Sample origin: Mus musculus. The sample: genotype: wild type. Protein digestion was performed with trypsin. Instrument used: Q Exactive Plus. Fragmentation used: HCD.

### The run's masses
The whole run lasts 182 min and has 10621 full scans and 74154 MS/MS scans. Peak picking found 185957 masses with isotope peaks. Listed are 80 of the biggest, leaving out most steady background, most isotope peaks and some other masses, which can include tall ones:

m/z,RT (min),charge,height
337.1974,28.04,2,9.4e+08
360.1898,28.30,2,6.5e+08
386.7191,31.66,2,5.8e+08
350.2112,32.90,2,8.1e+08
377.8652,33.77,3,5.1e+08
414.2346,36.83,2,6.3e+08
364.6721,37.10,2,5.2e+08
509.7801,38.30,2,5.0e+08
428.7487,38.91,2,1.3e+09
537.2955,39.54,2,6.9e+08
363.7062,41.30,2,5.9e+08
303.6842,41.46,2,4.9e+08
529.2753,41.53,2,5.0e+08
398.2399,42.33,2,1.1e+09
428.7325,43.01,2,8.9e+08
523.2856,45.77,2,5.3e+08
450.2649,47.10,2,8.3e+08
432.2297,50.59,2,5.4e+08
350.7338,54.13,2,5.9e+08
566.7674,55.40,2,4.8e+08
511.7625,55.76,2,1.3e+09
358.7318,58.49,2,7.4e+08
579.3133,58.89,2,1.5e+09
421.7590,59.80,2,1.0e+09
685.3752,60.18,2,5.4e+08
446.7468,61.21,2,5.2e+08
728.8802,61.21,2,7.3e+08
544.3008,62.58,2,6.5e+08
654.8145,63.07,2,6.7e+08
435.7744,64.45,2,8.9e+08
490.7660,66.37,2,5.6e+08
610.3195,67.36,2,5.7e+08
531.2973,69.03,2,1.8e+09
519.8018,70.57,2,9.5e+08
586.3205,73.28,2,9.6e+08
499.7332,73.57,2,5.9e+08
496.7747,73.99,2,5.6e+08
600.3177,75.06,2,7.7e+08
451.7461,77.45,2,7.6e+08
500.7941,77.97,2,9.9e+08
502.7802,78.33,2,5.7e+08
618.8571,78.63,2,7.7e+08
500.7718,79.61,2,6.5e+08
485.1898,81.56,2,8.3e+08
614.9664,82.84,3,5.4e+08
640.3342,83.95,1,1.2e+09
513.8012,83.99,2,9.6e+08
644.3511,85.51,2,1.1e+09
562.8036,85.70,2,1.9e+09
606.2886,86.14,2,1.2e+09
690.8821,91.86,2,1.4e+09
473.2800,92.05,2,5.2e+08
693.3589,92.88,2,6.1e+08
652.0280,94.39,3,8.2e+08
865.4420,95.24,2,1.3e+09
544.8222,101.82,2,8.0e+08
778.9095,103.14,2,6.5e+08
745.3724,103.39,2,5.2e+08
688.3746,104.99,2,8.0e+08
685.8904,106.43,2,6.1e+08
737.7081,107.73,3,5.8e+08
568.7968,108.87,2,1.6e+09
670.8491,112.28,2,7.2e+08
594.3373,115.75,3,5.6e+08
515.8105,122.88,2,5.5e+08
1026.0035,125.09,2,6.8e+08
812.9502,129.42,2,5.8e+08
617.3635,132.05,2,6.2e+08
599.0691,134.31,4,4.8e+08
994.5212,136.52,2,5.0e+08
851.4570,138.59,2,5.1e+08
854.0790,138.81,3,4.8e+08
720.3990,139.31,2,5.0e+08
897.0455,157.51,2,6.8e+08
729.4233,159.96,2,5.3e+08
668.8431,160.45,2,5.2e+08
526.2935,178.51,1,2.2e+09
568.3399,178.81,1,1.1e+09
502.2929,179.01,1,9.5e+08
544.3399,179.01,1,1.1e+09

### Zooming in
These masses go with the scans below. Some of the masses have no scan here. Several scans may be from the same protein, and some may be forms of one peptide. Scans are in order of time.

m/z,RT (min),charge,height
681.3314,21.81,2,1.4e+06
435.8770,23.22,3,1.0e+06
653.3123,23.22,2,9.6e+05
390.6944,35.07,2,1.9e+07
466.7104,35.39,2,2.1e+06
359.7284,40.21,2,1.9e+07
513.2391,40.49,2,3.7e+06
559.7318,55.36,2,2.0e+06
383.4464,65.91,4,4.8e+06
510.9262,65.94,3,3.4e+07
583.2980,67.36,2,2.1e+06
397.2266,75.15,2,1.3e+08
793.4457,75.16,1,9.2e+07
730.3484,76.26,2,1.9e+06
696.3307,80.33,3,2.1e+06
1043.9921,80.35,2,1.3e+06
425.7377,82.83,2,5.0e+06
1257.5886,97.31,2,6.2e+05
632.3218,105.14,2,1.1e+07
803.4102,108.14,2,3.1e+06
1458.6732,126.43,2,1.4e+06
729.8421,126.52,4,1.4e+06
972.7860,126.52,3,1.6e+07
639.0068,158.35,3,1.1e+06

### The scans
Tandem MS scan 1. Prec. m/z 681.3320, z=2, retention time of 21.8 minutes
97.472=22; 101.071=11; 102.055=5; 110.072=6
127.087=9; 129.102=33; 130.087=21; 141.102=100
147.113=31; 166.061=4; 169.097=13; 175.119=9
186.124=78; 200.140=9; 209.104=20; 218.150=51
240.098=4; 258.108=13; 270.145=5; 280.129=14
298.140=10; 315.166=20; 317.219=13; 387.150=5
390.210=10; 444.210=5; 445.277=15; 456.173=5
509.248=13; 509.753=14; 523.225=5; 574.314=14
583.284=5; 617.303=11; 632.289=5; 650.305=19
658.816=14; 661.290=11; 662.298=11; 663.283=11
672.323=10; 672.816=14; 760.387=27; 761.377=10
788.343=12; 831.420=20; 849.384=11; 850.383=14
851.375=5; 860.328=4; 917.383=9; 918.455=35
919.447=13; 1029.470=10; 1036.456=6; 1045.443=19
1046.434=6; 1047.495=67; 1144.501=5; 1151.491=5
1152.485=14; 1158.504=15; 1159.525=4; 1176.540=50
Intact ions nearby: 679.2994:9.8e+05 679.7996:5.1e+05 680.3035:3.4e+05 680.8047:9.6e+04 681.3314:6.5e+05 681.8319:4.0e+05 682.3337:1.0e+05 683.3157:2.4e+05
Suggested sequence: (cam)-KEESAGEEQVAK
Confidence: 70%
Other candidates: K(cam)EESAGEEQVAK, probability 20%
Protein: Neurofilament light polypeptide (Nefl, P08551)
Fragment assignments (first sequence): {"101.071": "imm Q", "102.055": "imm E", "129.102": "y1-H2O", "130.087": "y1-NH3", "147.113": "y1", "186.124": "b1", "200.140": "y2-H2O", "218.150": "y2", "240.098": "EQ-H2O internal", "258.108": "EQ internal", "298.140": "b2-NH3", "315.166": "b2", "317.219": "y3", "387.150": "EEQ internal", "444.210": "b3", "445.277": "y4", "523.225": "b9^2", "574.314": "y5", "672.323": "precursor-H2O^2", "672.816": "precursor-NH3^2", "760.387": "y7", "788.343": "b7", "831.420": "y8", "917.383": "b8", "918.455": "y9", "1045.443": "b9", "1047.495": "y10", "1176.540": "y11"}

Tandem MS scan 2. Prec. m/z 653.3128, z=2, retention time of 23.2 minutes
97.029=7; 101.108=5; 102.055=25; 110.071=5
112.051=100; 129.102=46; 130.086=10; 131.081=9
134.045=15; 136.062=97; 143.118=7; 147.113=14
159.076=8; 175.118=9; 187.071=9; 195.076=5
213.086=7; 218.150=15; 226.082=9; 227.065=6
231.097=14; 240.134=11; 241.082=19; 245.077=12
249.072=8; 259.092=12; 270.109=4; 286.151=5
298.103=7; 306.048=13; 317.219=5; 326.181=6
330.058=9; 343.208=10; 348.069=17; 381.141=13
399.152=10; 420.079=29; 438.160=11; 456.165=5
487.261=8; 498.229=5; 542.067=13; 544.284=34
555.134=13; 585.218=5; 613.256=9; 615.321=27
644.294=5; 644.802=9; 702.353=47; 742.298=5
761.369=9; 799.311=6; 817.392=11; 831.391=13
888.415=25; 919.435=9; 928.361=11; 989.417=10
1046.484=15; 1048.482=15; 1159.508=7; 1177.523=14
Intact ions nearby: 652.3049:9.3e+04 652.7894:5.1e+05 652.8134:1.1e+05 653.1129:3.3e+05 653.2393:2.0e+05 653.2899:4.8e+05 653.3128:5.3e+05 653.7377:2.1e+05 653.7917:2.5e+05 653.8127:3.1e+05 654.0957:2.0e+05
Suggested sequence: KEESAGEEQ(deam)VAK
Confidence: 85%
Protein: Neurofilament light polypeptide (Nefl, P08551)
Fragment assignments: {"101.108": "a1", "102.055": "imm E", "129.102": "y1-H2O", "130.086": "y1-NH3", "147.113": "y1", "218.150": "y2", "240.134": "b2-H2O", "317.219": "y3", "644.802": "precursor-NH3^2", "761.369": "y7", "919.435": "y9", "989.417": "b9", "1048.482": "y10", "1159.508": "b11", "1177.523": "y11"}

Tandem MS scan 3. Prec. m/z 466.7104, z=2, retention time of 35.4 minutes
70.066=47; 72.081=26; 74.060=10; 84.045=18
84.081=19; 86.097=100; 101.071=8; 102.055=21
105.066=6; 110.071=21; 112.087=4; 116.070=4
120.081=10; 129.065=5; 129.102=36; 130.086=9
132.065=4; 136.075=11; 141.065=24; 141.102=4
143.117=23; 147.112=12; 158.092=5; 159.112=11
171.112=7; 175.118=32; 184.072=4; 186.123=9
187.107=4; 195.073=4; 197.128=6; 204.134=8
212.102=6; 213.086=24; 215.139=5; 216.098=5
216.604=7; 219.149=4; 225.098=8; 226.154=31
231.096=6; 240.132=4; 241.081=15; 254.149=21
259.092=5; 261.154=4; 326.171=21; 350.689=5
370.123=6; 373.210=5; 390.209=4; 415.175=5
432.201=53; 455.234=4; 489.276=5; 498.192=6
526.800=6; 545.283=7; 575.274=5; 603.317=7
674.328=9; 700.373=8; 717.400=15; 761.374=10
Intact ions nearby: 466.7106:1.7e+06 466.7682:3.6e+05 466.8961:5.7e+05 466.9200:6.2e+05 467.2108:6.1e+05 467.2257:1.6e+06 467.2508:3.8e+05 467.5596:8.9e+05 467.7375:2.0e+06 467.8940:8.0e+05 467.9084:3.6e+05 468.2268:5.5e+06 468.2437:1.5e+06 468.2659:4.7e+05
Suggested sequence: EEEIPC(cam)R
Confidence: 95%
Protein: Disks large-associated protein 2 (Dlgap2, Q8BJ42)
Fragment assignments: {"70.066": "imm P", "84.045": "imm E-H2O", "86.097": "imm L/I", "102.055": "a1", "112.087": "imm R-NH3", "158.092": "y1-NH3", "175.118": "y1", "231.096": "a2", "241.081": "b2-H2O", "259.092": "b2", "370.123": "b3-H2O", "415.175": "y3-NH3", "432.201": "y3", "545.283": "y4", "674.328": "y5"}

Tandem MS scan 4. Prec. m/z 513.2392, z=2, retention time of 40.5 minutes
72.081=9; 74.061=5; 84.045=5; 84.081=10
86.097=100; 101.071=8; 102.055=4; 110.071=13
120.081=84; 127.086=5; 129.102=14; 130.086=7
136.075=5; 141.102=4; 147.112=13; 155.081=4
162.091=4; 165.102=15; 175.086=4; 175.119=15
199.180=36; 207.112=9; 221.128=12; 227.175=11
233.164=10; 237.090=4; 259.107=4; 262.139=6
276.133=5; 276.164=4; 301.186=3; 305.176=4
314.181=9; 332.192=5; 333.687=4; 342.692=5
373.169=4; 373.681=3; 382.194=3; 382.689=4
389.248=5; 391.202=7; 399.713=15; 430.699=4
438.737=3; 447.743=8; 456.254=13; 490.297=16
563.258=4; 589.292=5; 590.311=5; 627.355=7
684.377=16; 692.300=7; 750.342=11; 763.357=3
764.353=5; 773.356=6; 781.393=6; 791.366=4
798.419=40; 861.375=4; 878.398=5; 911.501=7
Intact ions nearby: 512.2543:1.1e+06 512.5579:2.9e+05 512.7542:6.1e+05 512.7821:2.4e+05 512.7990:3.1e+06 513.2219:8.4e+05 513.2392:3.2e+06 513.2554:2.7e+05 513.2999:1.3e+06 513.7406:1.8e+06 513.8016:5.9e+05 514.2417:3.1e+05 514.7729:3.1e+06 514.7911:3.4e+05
Suggested sequence: FQC(cam)SLQN(deam)K
Confidence: 85%
Protein: Metabotropic glutamate receptor 3 (Grm3, Q9QYS2)
Fragment assignments: {"84.045": "imm Q-NH3", "84.081": "imm K-NH3", "86.097": "imm L/I", "101.071": "imm Q", "120.081": "imm F", "129.102": "y1-H2O", "130.086": "y1-NH3", "147.112": "y1", "259.107": "b2-NH3", "262.139": "y2", "276.133": "b2", "373.169": "y3-NH3", "430.699": "y7-H2O^2", "590.311": "y5", "750.342": "y6", "861.375": "y7-NH3", "878.398": "y7"}

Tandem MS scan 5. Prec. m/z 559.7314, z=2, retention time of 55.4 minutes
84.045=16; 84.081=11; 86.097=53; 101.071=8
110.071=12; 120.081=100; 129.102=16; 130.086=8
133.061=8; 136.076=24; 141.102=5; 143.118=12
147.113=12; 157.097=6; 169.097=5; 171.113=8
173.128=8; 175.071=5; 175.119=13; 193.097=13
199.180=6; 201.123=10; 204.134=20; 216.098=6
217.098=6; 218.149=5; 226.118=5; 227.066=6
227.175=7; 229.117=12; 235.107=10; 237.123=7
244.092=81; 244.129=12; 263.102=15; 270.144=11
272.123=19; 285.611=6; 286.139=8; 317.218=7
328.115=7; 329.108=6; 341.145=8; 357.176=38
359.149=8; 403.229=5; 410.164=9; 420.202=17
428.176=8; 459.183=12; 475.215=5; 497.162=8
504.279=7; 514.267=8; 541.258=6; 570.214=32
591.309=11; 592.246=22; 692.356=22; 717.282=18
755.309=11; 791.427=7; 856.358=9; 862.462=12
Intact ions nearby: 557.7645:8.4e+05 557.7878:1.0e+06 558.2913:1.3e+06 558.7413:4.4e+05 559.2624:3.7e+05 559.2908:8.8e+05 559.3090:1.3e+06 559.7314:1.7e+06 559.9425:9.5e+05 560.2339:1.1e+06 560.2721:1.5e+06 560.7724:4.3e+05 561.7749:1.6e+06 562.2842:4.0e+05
Suggested sequence: FDTYGDGMGR
Confidence: 99%
Protein: Metabotropic glutamate receptor 3 (Grm3, Q9QYS2)
Fragment assignments: {"120.081": "imm F", "136.076": "imm Y", "175.119": "y1", "235.107": "a2", "263.102": "b2", "420.202": "y4", "592.246": "y6", "755.309": "y7", "856.358": "y8"}

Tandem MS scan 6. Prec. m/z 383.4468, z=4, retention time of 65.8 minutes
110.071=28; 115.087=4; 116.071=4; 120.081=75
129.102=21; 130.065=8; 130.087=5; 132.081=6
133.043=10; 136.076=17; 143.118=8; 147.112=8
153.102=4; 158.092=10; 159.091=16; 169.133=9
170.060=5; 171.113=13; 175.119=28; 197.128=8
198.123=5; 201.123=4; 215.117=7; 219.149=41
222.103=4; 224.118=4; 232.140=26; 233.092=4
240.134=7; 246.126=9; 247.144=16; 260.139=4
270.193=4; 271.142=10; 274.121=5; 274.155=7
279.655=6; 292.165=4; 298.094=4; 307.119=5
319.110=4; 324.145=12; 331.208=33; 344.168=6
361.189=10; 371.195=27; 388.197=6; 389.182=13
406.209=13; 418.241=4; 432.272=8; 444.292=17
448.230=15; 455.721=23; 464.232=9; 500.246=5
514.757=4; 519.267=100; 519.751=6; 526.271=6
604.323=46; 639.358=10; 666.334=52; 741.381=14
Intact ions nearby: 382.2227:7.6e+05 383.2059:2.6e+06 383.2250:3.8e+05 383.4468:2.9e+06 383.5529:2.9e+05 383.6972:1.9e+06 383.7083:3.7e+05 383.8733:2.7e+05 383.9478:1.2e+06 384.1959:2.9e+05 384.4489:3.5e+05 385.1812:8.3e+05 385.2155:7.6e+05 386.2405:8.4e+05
Suggested sequence: KYNPTWHC(cam)IVGR
Confidence: 99%
Protein: Dynein light chain 2, cytoplasmic (Dynll2, Q9D0M5) (or a close relative)
Fragment assignments: {"110.071": "imm H", "133.043": "imm C(cam)", "136.076": "imm Y", "158.092": "y1-NH3", "159.091": "imm W", "175.119": "y1", "232.140": "y2", "274.155": "b2-H2O", "292.165": "b2", "331.208": "y3", "371.195": "y6^2", "388.197": "b3-H2O", "389.182": "b3-NH3", "406.209": "b3", "444.292": "y4", "464.232": "b7^2", "514.757": "y8^2", "604.323": "y5", "741.381": "y6"}

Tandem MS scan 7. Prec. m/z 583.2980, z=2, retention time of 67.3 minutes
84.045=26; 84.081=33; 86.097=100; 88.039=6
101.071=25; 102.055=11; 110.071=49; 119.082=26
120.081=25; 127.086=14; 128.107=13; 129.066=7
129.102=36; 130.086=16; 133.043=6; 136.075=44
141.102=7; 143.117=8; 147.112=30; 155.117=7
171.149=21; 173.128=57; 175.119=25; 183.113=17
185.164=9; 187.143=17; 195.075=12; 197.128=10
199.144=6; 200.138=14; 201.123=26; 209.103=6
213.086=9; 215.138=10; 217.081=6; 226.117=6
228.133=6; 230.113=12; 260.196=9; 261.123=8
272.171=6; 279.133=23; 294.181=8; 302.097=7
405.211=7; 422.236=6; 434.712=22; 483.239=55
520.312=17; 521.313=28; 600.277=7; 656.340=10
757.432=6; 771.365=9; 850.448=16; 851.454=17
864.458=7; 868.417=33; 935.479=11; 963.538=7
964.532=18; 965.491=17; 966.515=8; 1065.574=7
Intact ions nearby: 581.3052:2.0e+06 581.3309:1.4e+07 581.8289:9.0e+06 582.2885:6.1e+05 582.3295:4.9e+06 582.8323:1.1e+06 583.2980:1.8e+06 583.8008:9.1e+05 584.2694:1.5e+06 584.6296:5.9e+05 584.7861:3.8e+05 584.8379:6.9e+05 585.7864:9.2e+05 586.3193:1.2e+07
Suggested sequence: TVPPDFYQAK
Confidence: 99%
Protein: Metabotropic glutamate receptor 3 (Grm3, Q9QYS2)
Fragment assignments: {"84.045": "imm Q-NH3", "84.081": "imm K-NH3", "88.039": "imm D", "101.071": "imm Q", "120.081": "imm F", "129.102": "y1-H2O", "130.086": "y1-NH3", "136.075": "imm Y", "147.112": "y1", "173.128": "a2", "183.113": "b2-H2O", "200.138": "y2-H2O", "201.123": "b2", "294.181": "VPP internal", "434.712": "y7^2", "483.239": "y8^2", "656.340": "y5", "771.365": "y6", "868.417": "y7"}

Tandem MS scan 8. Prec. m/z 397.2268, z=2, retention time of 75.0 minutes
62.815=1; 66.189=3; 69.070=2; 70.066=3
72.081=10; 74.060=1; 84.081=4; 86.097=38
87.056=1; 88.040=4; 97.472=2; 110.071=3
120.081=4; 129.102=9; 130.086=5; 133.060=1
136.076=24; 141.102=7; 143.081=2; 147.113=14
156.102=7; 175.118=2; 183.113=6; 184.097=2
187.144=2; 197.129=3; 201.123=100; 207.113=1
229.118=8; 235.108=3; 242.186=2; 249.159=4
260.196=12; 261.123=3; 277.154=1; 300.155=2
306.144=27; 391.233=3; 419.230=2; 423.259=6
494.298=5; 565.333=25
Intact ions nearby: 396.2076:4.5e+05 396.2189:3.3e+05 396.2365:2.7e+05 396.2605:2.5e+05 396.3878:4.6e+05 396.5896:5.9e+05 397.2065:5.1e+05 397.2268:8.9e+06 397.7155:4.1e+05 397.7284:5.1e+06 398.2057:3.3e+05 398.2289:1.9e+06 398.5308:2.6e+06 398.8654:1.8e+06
Suggested sequence: DIAAYIK
Confidence: 99%
Protein: Dynein light chain 2, cytoplasmic (Dynll2, Q9D0M5)
Fragment assignments: {"84.081": "imm K-NH3", "86.097": "imm L/I", "88.040": "a1", "129.102": "y1-H2O", "130.086": "y1-NH3", "136.076": "imm Y", "143.081": "AA internal", "147.113": "y1", "201.123": "a2", "207.113": "AY-CO internal", "229.118": "b2", "235.108": "AY internal", "242.186": "y2-H2O", "249.159": "YI-CO internal", "260.196": "y2", "277.154": "YI internal", "300.155": "b3", "306.144": "AAY internal", "419.230": "IAAY internal", "423.259": "y3", "494.298": "y4", "565.333": "y5"}

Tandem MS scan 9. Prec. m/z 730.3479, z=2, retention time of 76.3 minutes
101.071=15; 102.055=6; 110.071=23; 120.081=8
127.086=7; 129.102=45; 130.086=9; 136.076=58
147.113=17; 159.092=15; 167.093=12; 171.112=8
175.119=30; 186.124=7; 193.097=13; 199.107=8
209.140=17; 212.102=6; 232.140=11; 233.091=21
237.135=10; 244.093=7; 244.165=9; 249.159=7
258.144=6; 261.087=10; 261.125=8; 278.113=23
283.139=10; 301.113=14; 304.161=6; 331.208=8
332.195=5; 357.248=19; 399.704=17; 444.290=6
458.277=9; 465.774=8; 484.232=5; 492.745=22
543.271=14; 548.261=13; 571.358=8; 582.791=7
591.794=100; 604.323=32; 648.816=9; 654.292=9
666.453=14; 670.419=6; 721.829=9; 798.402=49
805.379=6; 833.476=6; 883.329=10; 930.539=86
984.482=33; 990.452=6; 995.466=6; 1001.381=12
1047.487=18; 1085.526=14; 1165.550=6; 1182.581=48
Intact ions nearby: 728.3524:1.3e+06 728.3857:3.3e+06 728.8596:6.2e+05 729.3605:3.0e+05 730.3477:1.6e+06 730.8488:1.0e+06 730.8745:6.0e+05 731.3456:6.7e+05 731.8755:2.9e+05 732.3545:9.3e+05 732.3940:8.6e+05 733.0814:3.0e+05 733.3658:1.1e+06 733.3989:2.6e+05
Relative to scan 6, the neutral mass is about 71.08 Da lighter. Recurring here: scan 6's y1, y2, y3, y4 and y5.
Suggested sequence: YNPTWH(cam)C(cam)IVGR
Confidence: 90%
Protein: Dynein light chain 2, cytoplasmic (Dynll2, Q9D0M5) (or a close relative)
Fragment assignments: {"110.071": "imm H", "136.076": "imm Y", "159.092": "imm W", "171.112": "PT-CO internal", "175.119": "y1", "199.107": "PT internal", "212.102": "NP internal", "232.140": "y2", "261.087": "b2-NH3", "278.113": "b2", "331.208": "y3", "399.704": "y6^2", "444.290": "y4", "484.232": "y7-NH3^2", "492.745": "y7^2", "543.271": "y8^2", "582.791": "y9-H2O^2", "591.794": "y9^2", "604.323": "y5", "648.816": "y10^2", "721.829": "precursor-NH3^2", "798.402": "y6", "984.482": "y7", "1085.526": "y8", "1165.550": "y9-NH3", "1182.581": "y9"}

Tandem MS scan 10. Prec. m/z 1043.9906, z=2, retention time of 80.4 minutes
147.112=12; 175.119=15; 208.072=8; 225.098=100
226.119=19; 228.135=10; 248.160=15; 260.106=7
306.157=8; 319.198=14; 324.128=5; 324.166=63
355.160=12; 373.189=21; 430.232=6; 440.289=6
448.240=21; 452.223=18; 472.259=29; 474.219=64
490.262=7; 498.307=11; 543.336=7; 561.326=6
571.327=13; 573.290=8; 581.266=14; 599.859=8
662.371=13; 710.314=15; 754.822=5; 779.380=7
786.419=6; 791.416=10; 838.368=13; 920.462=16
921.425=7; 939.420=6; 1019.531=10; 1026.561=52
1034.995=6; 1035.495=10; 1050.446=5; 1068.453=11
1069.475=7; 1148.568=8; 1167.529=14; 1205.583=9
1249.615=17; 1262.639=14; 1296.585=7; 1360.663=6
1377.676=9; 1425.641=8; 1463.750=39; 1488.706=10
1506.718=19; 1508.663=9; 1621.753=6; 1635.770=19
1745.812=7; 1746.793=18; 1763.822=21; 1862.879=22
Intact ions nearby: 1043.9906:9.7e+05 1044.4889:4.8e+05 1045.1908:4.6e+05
Suggested sequence: SHVQEEQTEVEETIEATK
Confidence: 99%
Protein: Neurofilament light polypeptide (Nefl, P08551)
Fragment assignments: {"147.112": "y1", "225.098": "b2", "228.135": "VQ internal", "248.160": "y2", "306.157": "b3-H2O", "319.198": "y3", "324.166": "b3", "430.232": "y4-H2O", "448.240": "y4", "452.223": "b4", "561.326": "y5", "581.266": "b5", "662.371": "y6", "710.314": "b6", "754.822": "b13-H2O^2", "791.416": "y7", "838.368": "b7", "920.462": "y8", "939.420": "b8", "1019.531": "y9", "1034.995": "precursor-H2O^2", "1035.495": "precursor-NH3^2", "1050.446": "b9-H2O", "1068.453": "b9", "1148.568": "y10", "1167.529": "b10", "1249.615": "y11", "1296.585": "b11", "1360.663": "y12-NH3", "1377.676": "y12", "1488.706": "y13-H2O", "1506.718": "y13", "1508.663": "b13-H2O", "1621.753": "b14-H2O", "1635.770": "y14", "1745.812": "y15-H2O", "1746.793": "y15-NH3", "1763.822": "y15", "1862.879": "y16"}

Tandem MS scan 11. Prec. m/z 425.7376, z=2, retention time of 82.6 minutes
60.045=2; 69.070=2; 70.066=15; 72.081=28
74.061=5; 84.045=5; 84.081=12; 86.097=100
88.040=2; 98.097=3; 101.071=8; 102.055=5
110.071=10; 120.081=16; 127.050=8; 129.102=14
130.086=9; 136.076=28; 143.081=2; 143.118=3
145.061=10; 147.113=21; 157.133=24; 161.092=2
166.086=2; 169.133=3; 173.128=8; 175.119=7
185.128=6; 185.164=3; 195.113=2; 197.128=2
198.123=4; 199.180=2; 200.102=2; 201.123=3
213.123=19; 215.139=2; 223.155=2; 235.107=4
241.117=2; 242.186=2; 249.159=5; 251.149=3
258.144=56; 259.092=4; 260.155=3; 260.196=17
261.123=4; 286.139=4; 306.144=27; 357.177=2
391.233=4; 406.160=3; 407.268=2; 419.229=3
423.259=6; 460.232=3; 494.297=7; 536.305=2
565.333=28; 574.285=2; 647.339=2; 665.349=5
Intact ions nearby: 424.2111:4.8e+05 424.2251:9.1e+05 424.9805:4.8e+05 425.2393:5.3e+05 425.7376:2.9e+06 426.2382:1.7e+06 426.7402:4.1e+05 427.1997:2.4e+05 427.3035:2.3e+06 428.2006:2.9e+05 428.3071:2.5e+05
Against scan 8, the neutral mass is about 57.02 Da heavier. Shared peaks include scan 8's y1, y2, y3, y4 and y5. Moved by the same mass: scan 8's b2 to 286.139, b3 to 357.177.
Suggested sequence: (cam)-DIAAYIK
Confidence: 70%
Protein: Dynein light chain 2, cytoplasmic (Dynll2, Q9D0M5), if the peptide is right
Fragment assignments: {"84.081": "imm K-NH3", "86.097": "imm L/I", "88.040": "imm D", "129.102": "y1-H2O", "130.086": "y1-NH3", "136.076": "imm Y", "143.081": "AA internal", "145.061": "a1", "147.113": "y1", "157.133": "IA-CO internal", "185.128": "IA internal", "235.107": "AY internal", "242.186": "y2-H2O", "258.144": "a2", "260.196": "y2", "286.139": "b2", "306.144": "AAY internal", "357.177": "b3", "419.229": "IAAY internal", "423.259": "y3", "494.297": "y4", "565.333": "y5"}

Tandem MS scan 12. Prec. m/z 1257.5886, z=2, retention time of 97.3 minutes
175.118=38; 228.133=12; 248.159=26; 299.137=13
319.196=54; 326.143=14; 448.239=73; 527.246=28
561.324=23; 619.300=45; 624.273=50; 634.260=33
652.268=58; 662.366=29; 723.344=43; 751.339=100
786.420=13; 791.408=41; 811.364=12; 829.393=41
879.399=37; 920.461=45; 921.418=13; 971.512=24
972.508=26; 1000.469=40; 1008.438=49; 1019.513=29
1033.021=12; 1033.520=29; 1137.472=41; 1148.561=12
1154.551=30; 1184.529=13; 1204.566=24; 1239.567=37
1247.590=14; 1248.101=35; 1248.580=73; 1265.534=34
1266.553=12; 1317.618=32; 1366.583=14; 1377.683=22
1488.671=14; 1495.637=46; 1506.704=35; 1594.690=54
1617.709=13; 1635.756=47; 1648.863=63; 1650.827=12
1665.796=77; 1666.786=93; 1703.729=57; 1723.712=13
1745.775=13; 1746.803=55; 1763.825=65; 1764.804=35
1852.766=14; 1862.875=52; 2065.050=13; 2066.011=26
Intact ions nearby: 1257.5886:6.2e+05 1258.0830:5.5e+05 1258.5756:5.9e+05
Against scan 10, this peptide measures about 427.20 Da heavier. The peaks in common include scan 10's y8, y9, y10, y12, y13, y14, y15 and y16. Moved by the same mass: scan 10's b4 to 879.399 (b7 here), b9 to 1495.637 (b12 here).
Suggested sequence: YYTSHVQEEQTEVEETIEATK
Confidence: 90%
Protein: Neurofilament light polypeptide (Nefl, P08551)
Fragment assignments: {"228.133": "VQ internal", "248.159": "y2", "299.137": "a2", "319.196": "y3", "326.143": "TSH internal", "448.239": "y4", "561.324": "y5", "624.273": "b10-H2O^2", "634.260": "b5-H2O", "652.268": "b5", "662.366": "y6", "723.344": "a6", "751.339": "b6", "791.408": "y7", "879.399": "b7", "920.461": "y8", "1000.469": "y17^2", "1008.438": "b8", "1019.513": "y9", "1137.472": "b9", "1148.561": "y10", "1184.529": "b20^2", "1248.580": "precursor-H2O^2", "1265.534": "b10", "1366.583": "b11", "1377.683": "y12", "1488.671": "y13-H2O", "1495.637": "b12", "1506.704": "y13", "1594.690": "b13", "1617.709": "y14-H2O", "1635.756": "y14", "1723.712": "b14", "1745.775": "y15-H2O", "1746.803": "y15-NH3", "1763.825": "y15", "1852.766": "b15", "1862.875": "y16"}

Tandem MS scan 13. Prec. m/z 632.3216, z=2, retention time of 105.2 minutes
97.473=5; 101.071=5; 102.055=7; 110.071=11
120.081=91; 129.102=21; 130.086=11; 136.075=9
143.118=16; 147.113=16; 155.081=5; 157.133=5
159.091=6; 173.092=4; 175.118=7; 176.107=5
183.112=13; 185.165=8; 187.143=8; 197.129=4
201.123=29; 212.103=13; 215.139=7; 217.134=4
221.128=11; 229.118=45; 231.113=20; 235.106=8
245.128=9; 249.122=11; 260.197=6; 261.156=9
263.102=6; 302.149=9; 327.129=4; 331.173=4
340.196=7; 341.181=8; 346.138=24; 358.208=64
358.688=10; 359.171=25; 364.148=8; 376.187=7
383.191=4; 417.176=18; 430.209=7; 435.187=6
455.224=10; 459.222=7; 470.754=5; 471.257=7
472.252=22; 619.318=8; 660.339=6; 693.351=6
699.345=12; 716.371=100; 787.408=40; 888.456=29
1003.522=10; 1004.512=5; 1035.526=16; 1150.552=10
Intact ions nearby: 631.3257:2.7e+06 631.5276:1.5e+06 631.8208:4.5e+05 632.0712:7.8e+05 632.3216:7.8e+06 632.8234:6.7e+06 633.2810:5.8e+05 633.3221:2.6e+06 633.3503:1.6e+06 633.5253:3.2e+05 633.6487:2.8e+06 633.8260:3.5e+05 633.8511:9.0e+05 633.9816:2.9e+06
Suggested sequence: IN(deam)FTAPFNPNK
Confidence: 99%
Protein: Metabotropic glutamate receptor 3 (Grm3, Q9QYS2)
Fragment assignments: {"120.081": "imm F", "129.102": "y1-H2O", "130.086": "y1-NH3", "147.113": "y1", "155.081": "TA-H2O internal", "173.092": "TA internal", "201.123": "a2", "212.103": "NP internal", "217.134": "PF-CO internal", "221.128": "FT-CO internal", "229.118": "b2", "231.113": "FT-H2O internal", "235.106": "N(deam)F-CO internal", "245.128": "PF internal", "249.122": "FT internal", "261.156": "y2", "263.102": "N(deam)F internal", "340.196": "y3-H2O", "341.181": "y3-NH3", "346.138": "N(deam)FT-H2O internal", "358.208": "y3", "358.688": "y6^2", "359.171": "PFN internal", "364.148": "N(deam)FT internal", "376.187": "b3", "430.209": "APFN internal", "435.187": "N(deam)FTA internal", "455.224": "y4-NH3", "459.222": "b4-H2O", "472.252": "y4", "619.318": "y5", "699.345": "y6-NH3", "716.371": "y6", "787.408": "y7", "888.456": "y8", "1035.526": "y9", "1150.552": "y10"}

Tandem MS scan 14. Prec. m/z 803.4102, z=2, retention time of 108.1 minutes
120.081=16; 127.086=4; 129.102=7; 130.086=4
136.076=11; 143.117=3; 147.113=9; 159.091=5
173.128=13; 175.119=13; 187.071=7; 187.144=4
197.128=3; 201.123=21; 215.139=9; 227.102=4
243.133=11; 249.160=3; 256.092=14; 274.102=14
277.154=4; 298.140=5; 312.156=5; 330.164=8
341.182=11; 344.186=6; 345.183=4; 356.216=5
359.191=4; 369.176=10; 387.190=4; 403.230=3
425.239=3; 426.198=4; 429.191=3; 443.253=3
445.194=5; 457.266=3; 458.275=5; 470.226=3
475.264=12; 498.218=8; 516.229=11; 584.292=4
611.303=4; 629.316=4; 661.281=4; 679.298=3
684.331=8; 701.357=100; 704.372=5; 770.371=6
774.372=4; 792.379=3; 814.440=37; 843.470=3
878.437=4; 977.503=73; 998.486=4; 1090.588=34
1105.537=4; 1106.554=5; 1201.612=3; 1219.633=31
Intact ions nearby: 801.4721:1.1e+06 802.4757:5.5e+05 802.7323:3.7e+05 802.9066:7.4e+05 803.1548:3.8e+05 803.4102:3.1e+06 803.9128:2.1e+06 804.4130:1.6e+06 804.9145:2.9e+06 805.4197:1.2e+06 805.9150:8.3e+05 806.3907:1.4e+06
Suggested sequence: ADSIEIYIPEAQTR
Confidence: 99%
Protein: Disks large-associated protein 2 (Dlgap2, Q8BJ42) (or a close relative)
Fragment assignments: {"136.076": "imm Y", "173.128": "SI-CO internal", "175.119": "y1", "187.071": "b2", "201.123": "SI internal", "215.139": "IE-CO internal", "227.102": "PE internal", "243.133": "IE internal", "249.160": "IY-CO internal", "256.092": "b3-H2O", "274.102": "b3", "277.154": "IY internal", "298.140": "PEA internal", "312.156": "SIE-H2O internal", "330.164": "SIE internal", "356.216": "IEI internal", "359.191": "a4", "369.176": "b4-H2O", "387.190": "b4", "426.198": "PEAQ internal", "443.253": "SIEI internal", "445.194": "DSIE internal", "475.264": "y4", "498.218": "b5-H2O", "516.229": "b5", "611.303": "b6-H2O", "629.316": "b6", "684.331": "y6-NH3", "701.357": "y6", "774.372": "b7-H2O", "792.379": "b7", "814.440": "y7", "977.503": "y8", "1090.588": "y9", "1201.612": "y10-H2O", "1219.633": "y10"}

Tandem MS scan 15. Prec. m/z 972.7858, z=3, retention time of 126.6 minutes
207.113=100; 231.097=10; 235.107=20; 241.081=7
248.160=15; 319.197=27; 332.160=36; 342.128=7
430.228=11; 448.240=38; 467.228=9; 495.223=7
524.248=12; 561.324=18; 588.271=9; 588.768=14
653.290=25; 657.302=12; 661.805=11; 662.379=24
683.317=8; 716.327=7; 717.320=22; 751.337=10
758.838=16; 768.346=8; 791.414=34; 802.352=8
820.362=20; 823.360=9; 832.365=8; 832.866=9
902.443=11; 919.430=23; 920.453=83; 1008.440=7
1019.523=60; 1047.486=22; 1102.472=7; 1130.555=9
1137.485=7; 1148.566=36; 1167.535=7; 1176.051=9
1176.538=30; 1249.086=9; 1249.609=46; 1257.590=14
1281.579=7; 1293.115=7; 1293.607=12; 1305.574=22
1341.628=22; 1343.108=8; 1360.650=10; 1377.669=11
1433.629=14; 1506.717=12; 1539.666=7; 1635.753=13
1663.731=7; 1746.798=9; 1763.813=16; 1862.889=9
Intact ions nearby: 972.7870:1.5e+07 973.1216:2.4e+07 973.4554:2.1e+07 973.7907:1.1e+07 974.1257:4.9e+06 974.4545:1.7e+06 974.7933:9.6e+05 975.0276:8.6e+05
Against scan 12, this peptide measures about 402.17 Da heavier. The peaks in common include scan 12's y8, y9, y10, y12, y13, y14, y15 and y16. Moved by the same mass: that scan's b7 to 1281.579 (b11 here), b9 to 1539.666 (b13 here).
Suggested sequence: SFPAYYTSHVQEEQTEVEETIEATK
Confidence: 99%
Protein: Neurofilament light polypeptide (Nefl, P08551)
Fragment assignments: {"207.113": "a2", "231.097": "TE internal", "235.107": "b2", "248.160": "y2", "319.197": "y3", "332.160": "b3", "430.228": "y4-H2O", "448.240": "y4", "495.223": "PAYY internal", "561.324": "y5", "662.379": "y6", "791.414": "y7", "902.443": "y8-H2O", "920.453": "y8", "1019.523": "y9", "1130.555": "y10-H2O", "1148.566": "y10", "1167.535": "y20-NH3^2", "1176.051": "y20^2", "1249.609": "y11", "1257.590": "y21^2", "1281.579": "b11", "1341.628": "y23^2", "1360.650": "y12-NH3", "1377.669": "y12", "1506.717": "y13", "1539.666": "b13", "1635.753": "y14", "1746.798": "y15-NH3", "1763.813": "y15", "1862.889": "y16"}

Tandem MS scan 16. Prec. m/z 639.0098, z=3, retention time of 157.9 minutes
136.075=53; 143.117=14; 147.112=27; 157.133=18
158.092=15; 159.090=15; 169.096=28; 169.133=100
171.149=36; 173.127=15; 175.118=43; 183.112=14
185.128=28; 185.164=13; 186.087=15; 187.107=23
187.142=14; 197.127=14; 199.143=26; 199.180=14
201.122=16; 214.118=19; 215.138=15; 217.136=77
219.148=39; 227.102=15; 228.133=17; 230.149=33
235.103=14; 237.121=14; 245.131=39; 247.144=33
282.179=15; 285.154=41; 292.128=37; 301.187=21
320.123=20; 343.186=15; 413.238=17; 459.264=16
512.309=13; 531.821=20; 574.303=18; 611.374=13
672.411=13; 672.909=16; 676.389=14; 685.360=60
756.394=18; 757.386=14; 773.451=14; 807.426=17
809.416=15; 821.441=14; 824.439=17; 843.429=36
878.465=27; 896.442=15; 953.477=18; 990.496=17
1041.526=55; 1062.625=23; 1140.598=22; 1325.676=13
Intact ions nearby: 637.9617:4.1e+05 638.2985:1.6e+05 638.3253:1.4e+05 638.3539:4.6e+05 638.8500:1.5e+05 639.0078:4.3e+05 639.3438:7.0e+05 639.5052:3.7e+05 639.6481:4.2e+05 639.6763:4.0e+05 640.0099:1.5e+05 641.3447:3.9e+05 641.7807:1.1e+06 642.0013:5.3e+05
Suggested sequence: IMFVVNAVYAMAHALHK
Confidence: 99%
Protein: Metabotropic glutamate receptor 3 (Grm3, Q9QYS2)
Fragment assignments: {"136.075": "imm Y", "147.112": "y1", "217.136": "a2", "245.131": "b2", "285.154": "VNA internal", "676.389": "y6", "807.426": "y7", "878.465": "y8", "1041.526": "y9", "1140.598": "y10", "1325.676": "y12"}

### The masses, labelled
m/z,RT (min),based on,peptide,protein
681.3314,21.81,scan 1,(cam)-KEESAGEEQVAK (site uncertain),Nefl
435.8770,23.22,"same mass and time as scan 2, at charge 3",KEESAGEEQ(deam)VAK,Nefl
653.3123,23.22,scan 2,KEESAGEEQ(deam)VAK,Nefl
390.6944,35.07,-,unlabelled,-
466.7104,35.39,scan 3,EEEIPC(cam)R,Dlgap2
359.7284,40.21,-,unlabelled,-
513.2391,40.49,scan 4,FQC(cam)SLQN(deam)K,Grm3
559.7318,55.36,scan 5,FDTYGDGMGR,Grm3
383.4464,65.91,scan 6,KYNPTWHC(cam)IVGR,Dynll2 (or a close relative)
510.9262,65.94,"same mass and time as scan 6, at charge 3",KYNPTWHC(cam)IVGR,Dynll2 (or a close relative)
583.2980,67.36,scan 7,TVPPDFYQAK,Grm3
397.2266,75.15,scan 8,DIAAYIK,Dynll2
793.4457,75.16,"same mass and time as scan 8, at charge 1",DIAAYIK,Dynll2
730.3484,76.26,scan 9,YNPTWH(cam)C(cam)IVGR,Dynll2 (or a close relative)
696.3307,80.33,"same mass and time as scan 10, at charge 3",SHVQEEQTEVEETIEATK,Nefl
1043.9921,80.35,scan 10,SHVQEEQTEVEETIEATK,Nefl
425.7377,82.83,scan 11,(cam)-DIAAYIK (uncertain),"Dynll2, if the peptide is right"
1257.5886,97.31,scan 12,YYTSHVQEEQTEVEETIEATK,Nefl
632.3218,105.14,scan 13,IN(deam)FTAPFNPNK,Grm3
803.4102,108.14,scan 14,ADSIEIYIPEAQTR,Dlgap2 (or a close relative)
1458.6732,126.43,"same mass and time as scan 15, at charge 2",SFPAYYTSHVQEEQTEVEETIEATK,Nefl
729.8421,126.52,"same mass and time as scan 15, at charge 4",SFPAYYTSHVQEEQTEVEETIEATK,Nefl
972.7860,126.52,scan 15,SFPAYYTSHVQEEQTEVEETIEATK,Nefl
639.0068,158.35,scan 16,IMFVVNAVYAMAHALHK,Grm3

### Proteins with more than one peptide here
- Scans 1, 2, 10, 12 and 15: 4 peptides of Neurofilament light polypeptide (Nefl, P08551). These scans cover residues 439-463 and 529-540 of its 543 residues.
- Scans 3 and 14: 2 peptides of Disks large-associated protein 2 (Dlgap2, Q8BJ42). These scans cover residues 428-434 and 1045-1058 of its 1059 residues. 1 of the peptides could also come from a close relative.
- Scans 4, 5, 7, 13 and 16: 5 peptides of Metabotropic glutamate receptor 3 (Grm3, Q9QYS2). These scans cover residues 190-199, 359-366, 390-406, 438-448 and 456-465 of its 879 residues.
- Scans 6, 8 and 9: 3 peptides of Dynein light chain 2, cytoplasmic (Dynll2, Q9D0M5). These scans cover residues 37-43 and 49-60 of its 89 residues. 2 of the peptides could also come from a close relative. Scan 11 may belong here too.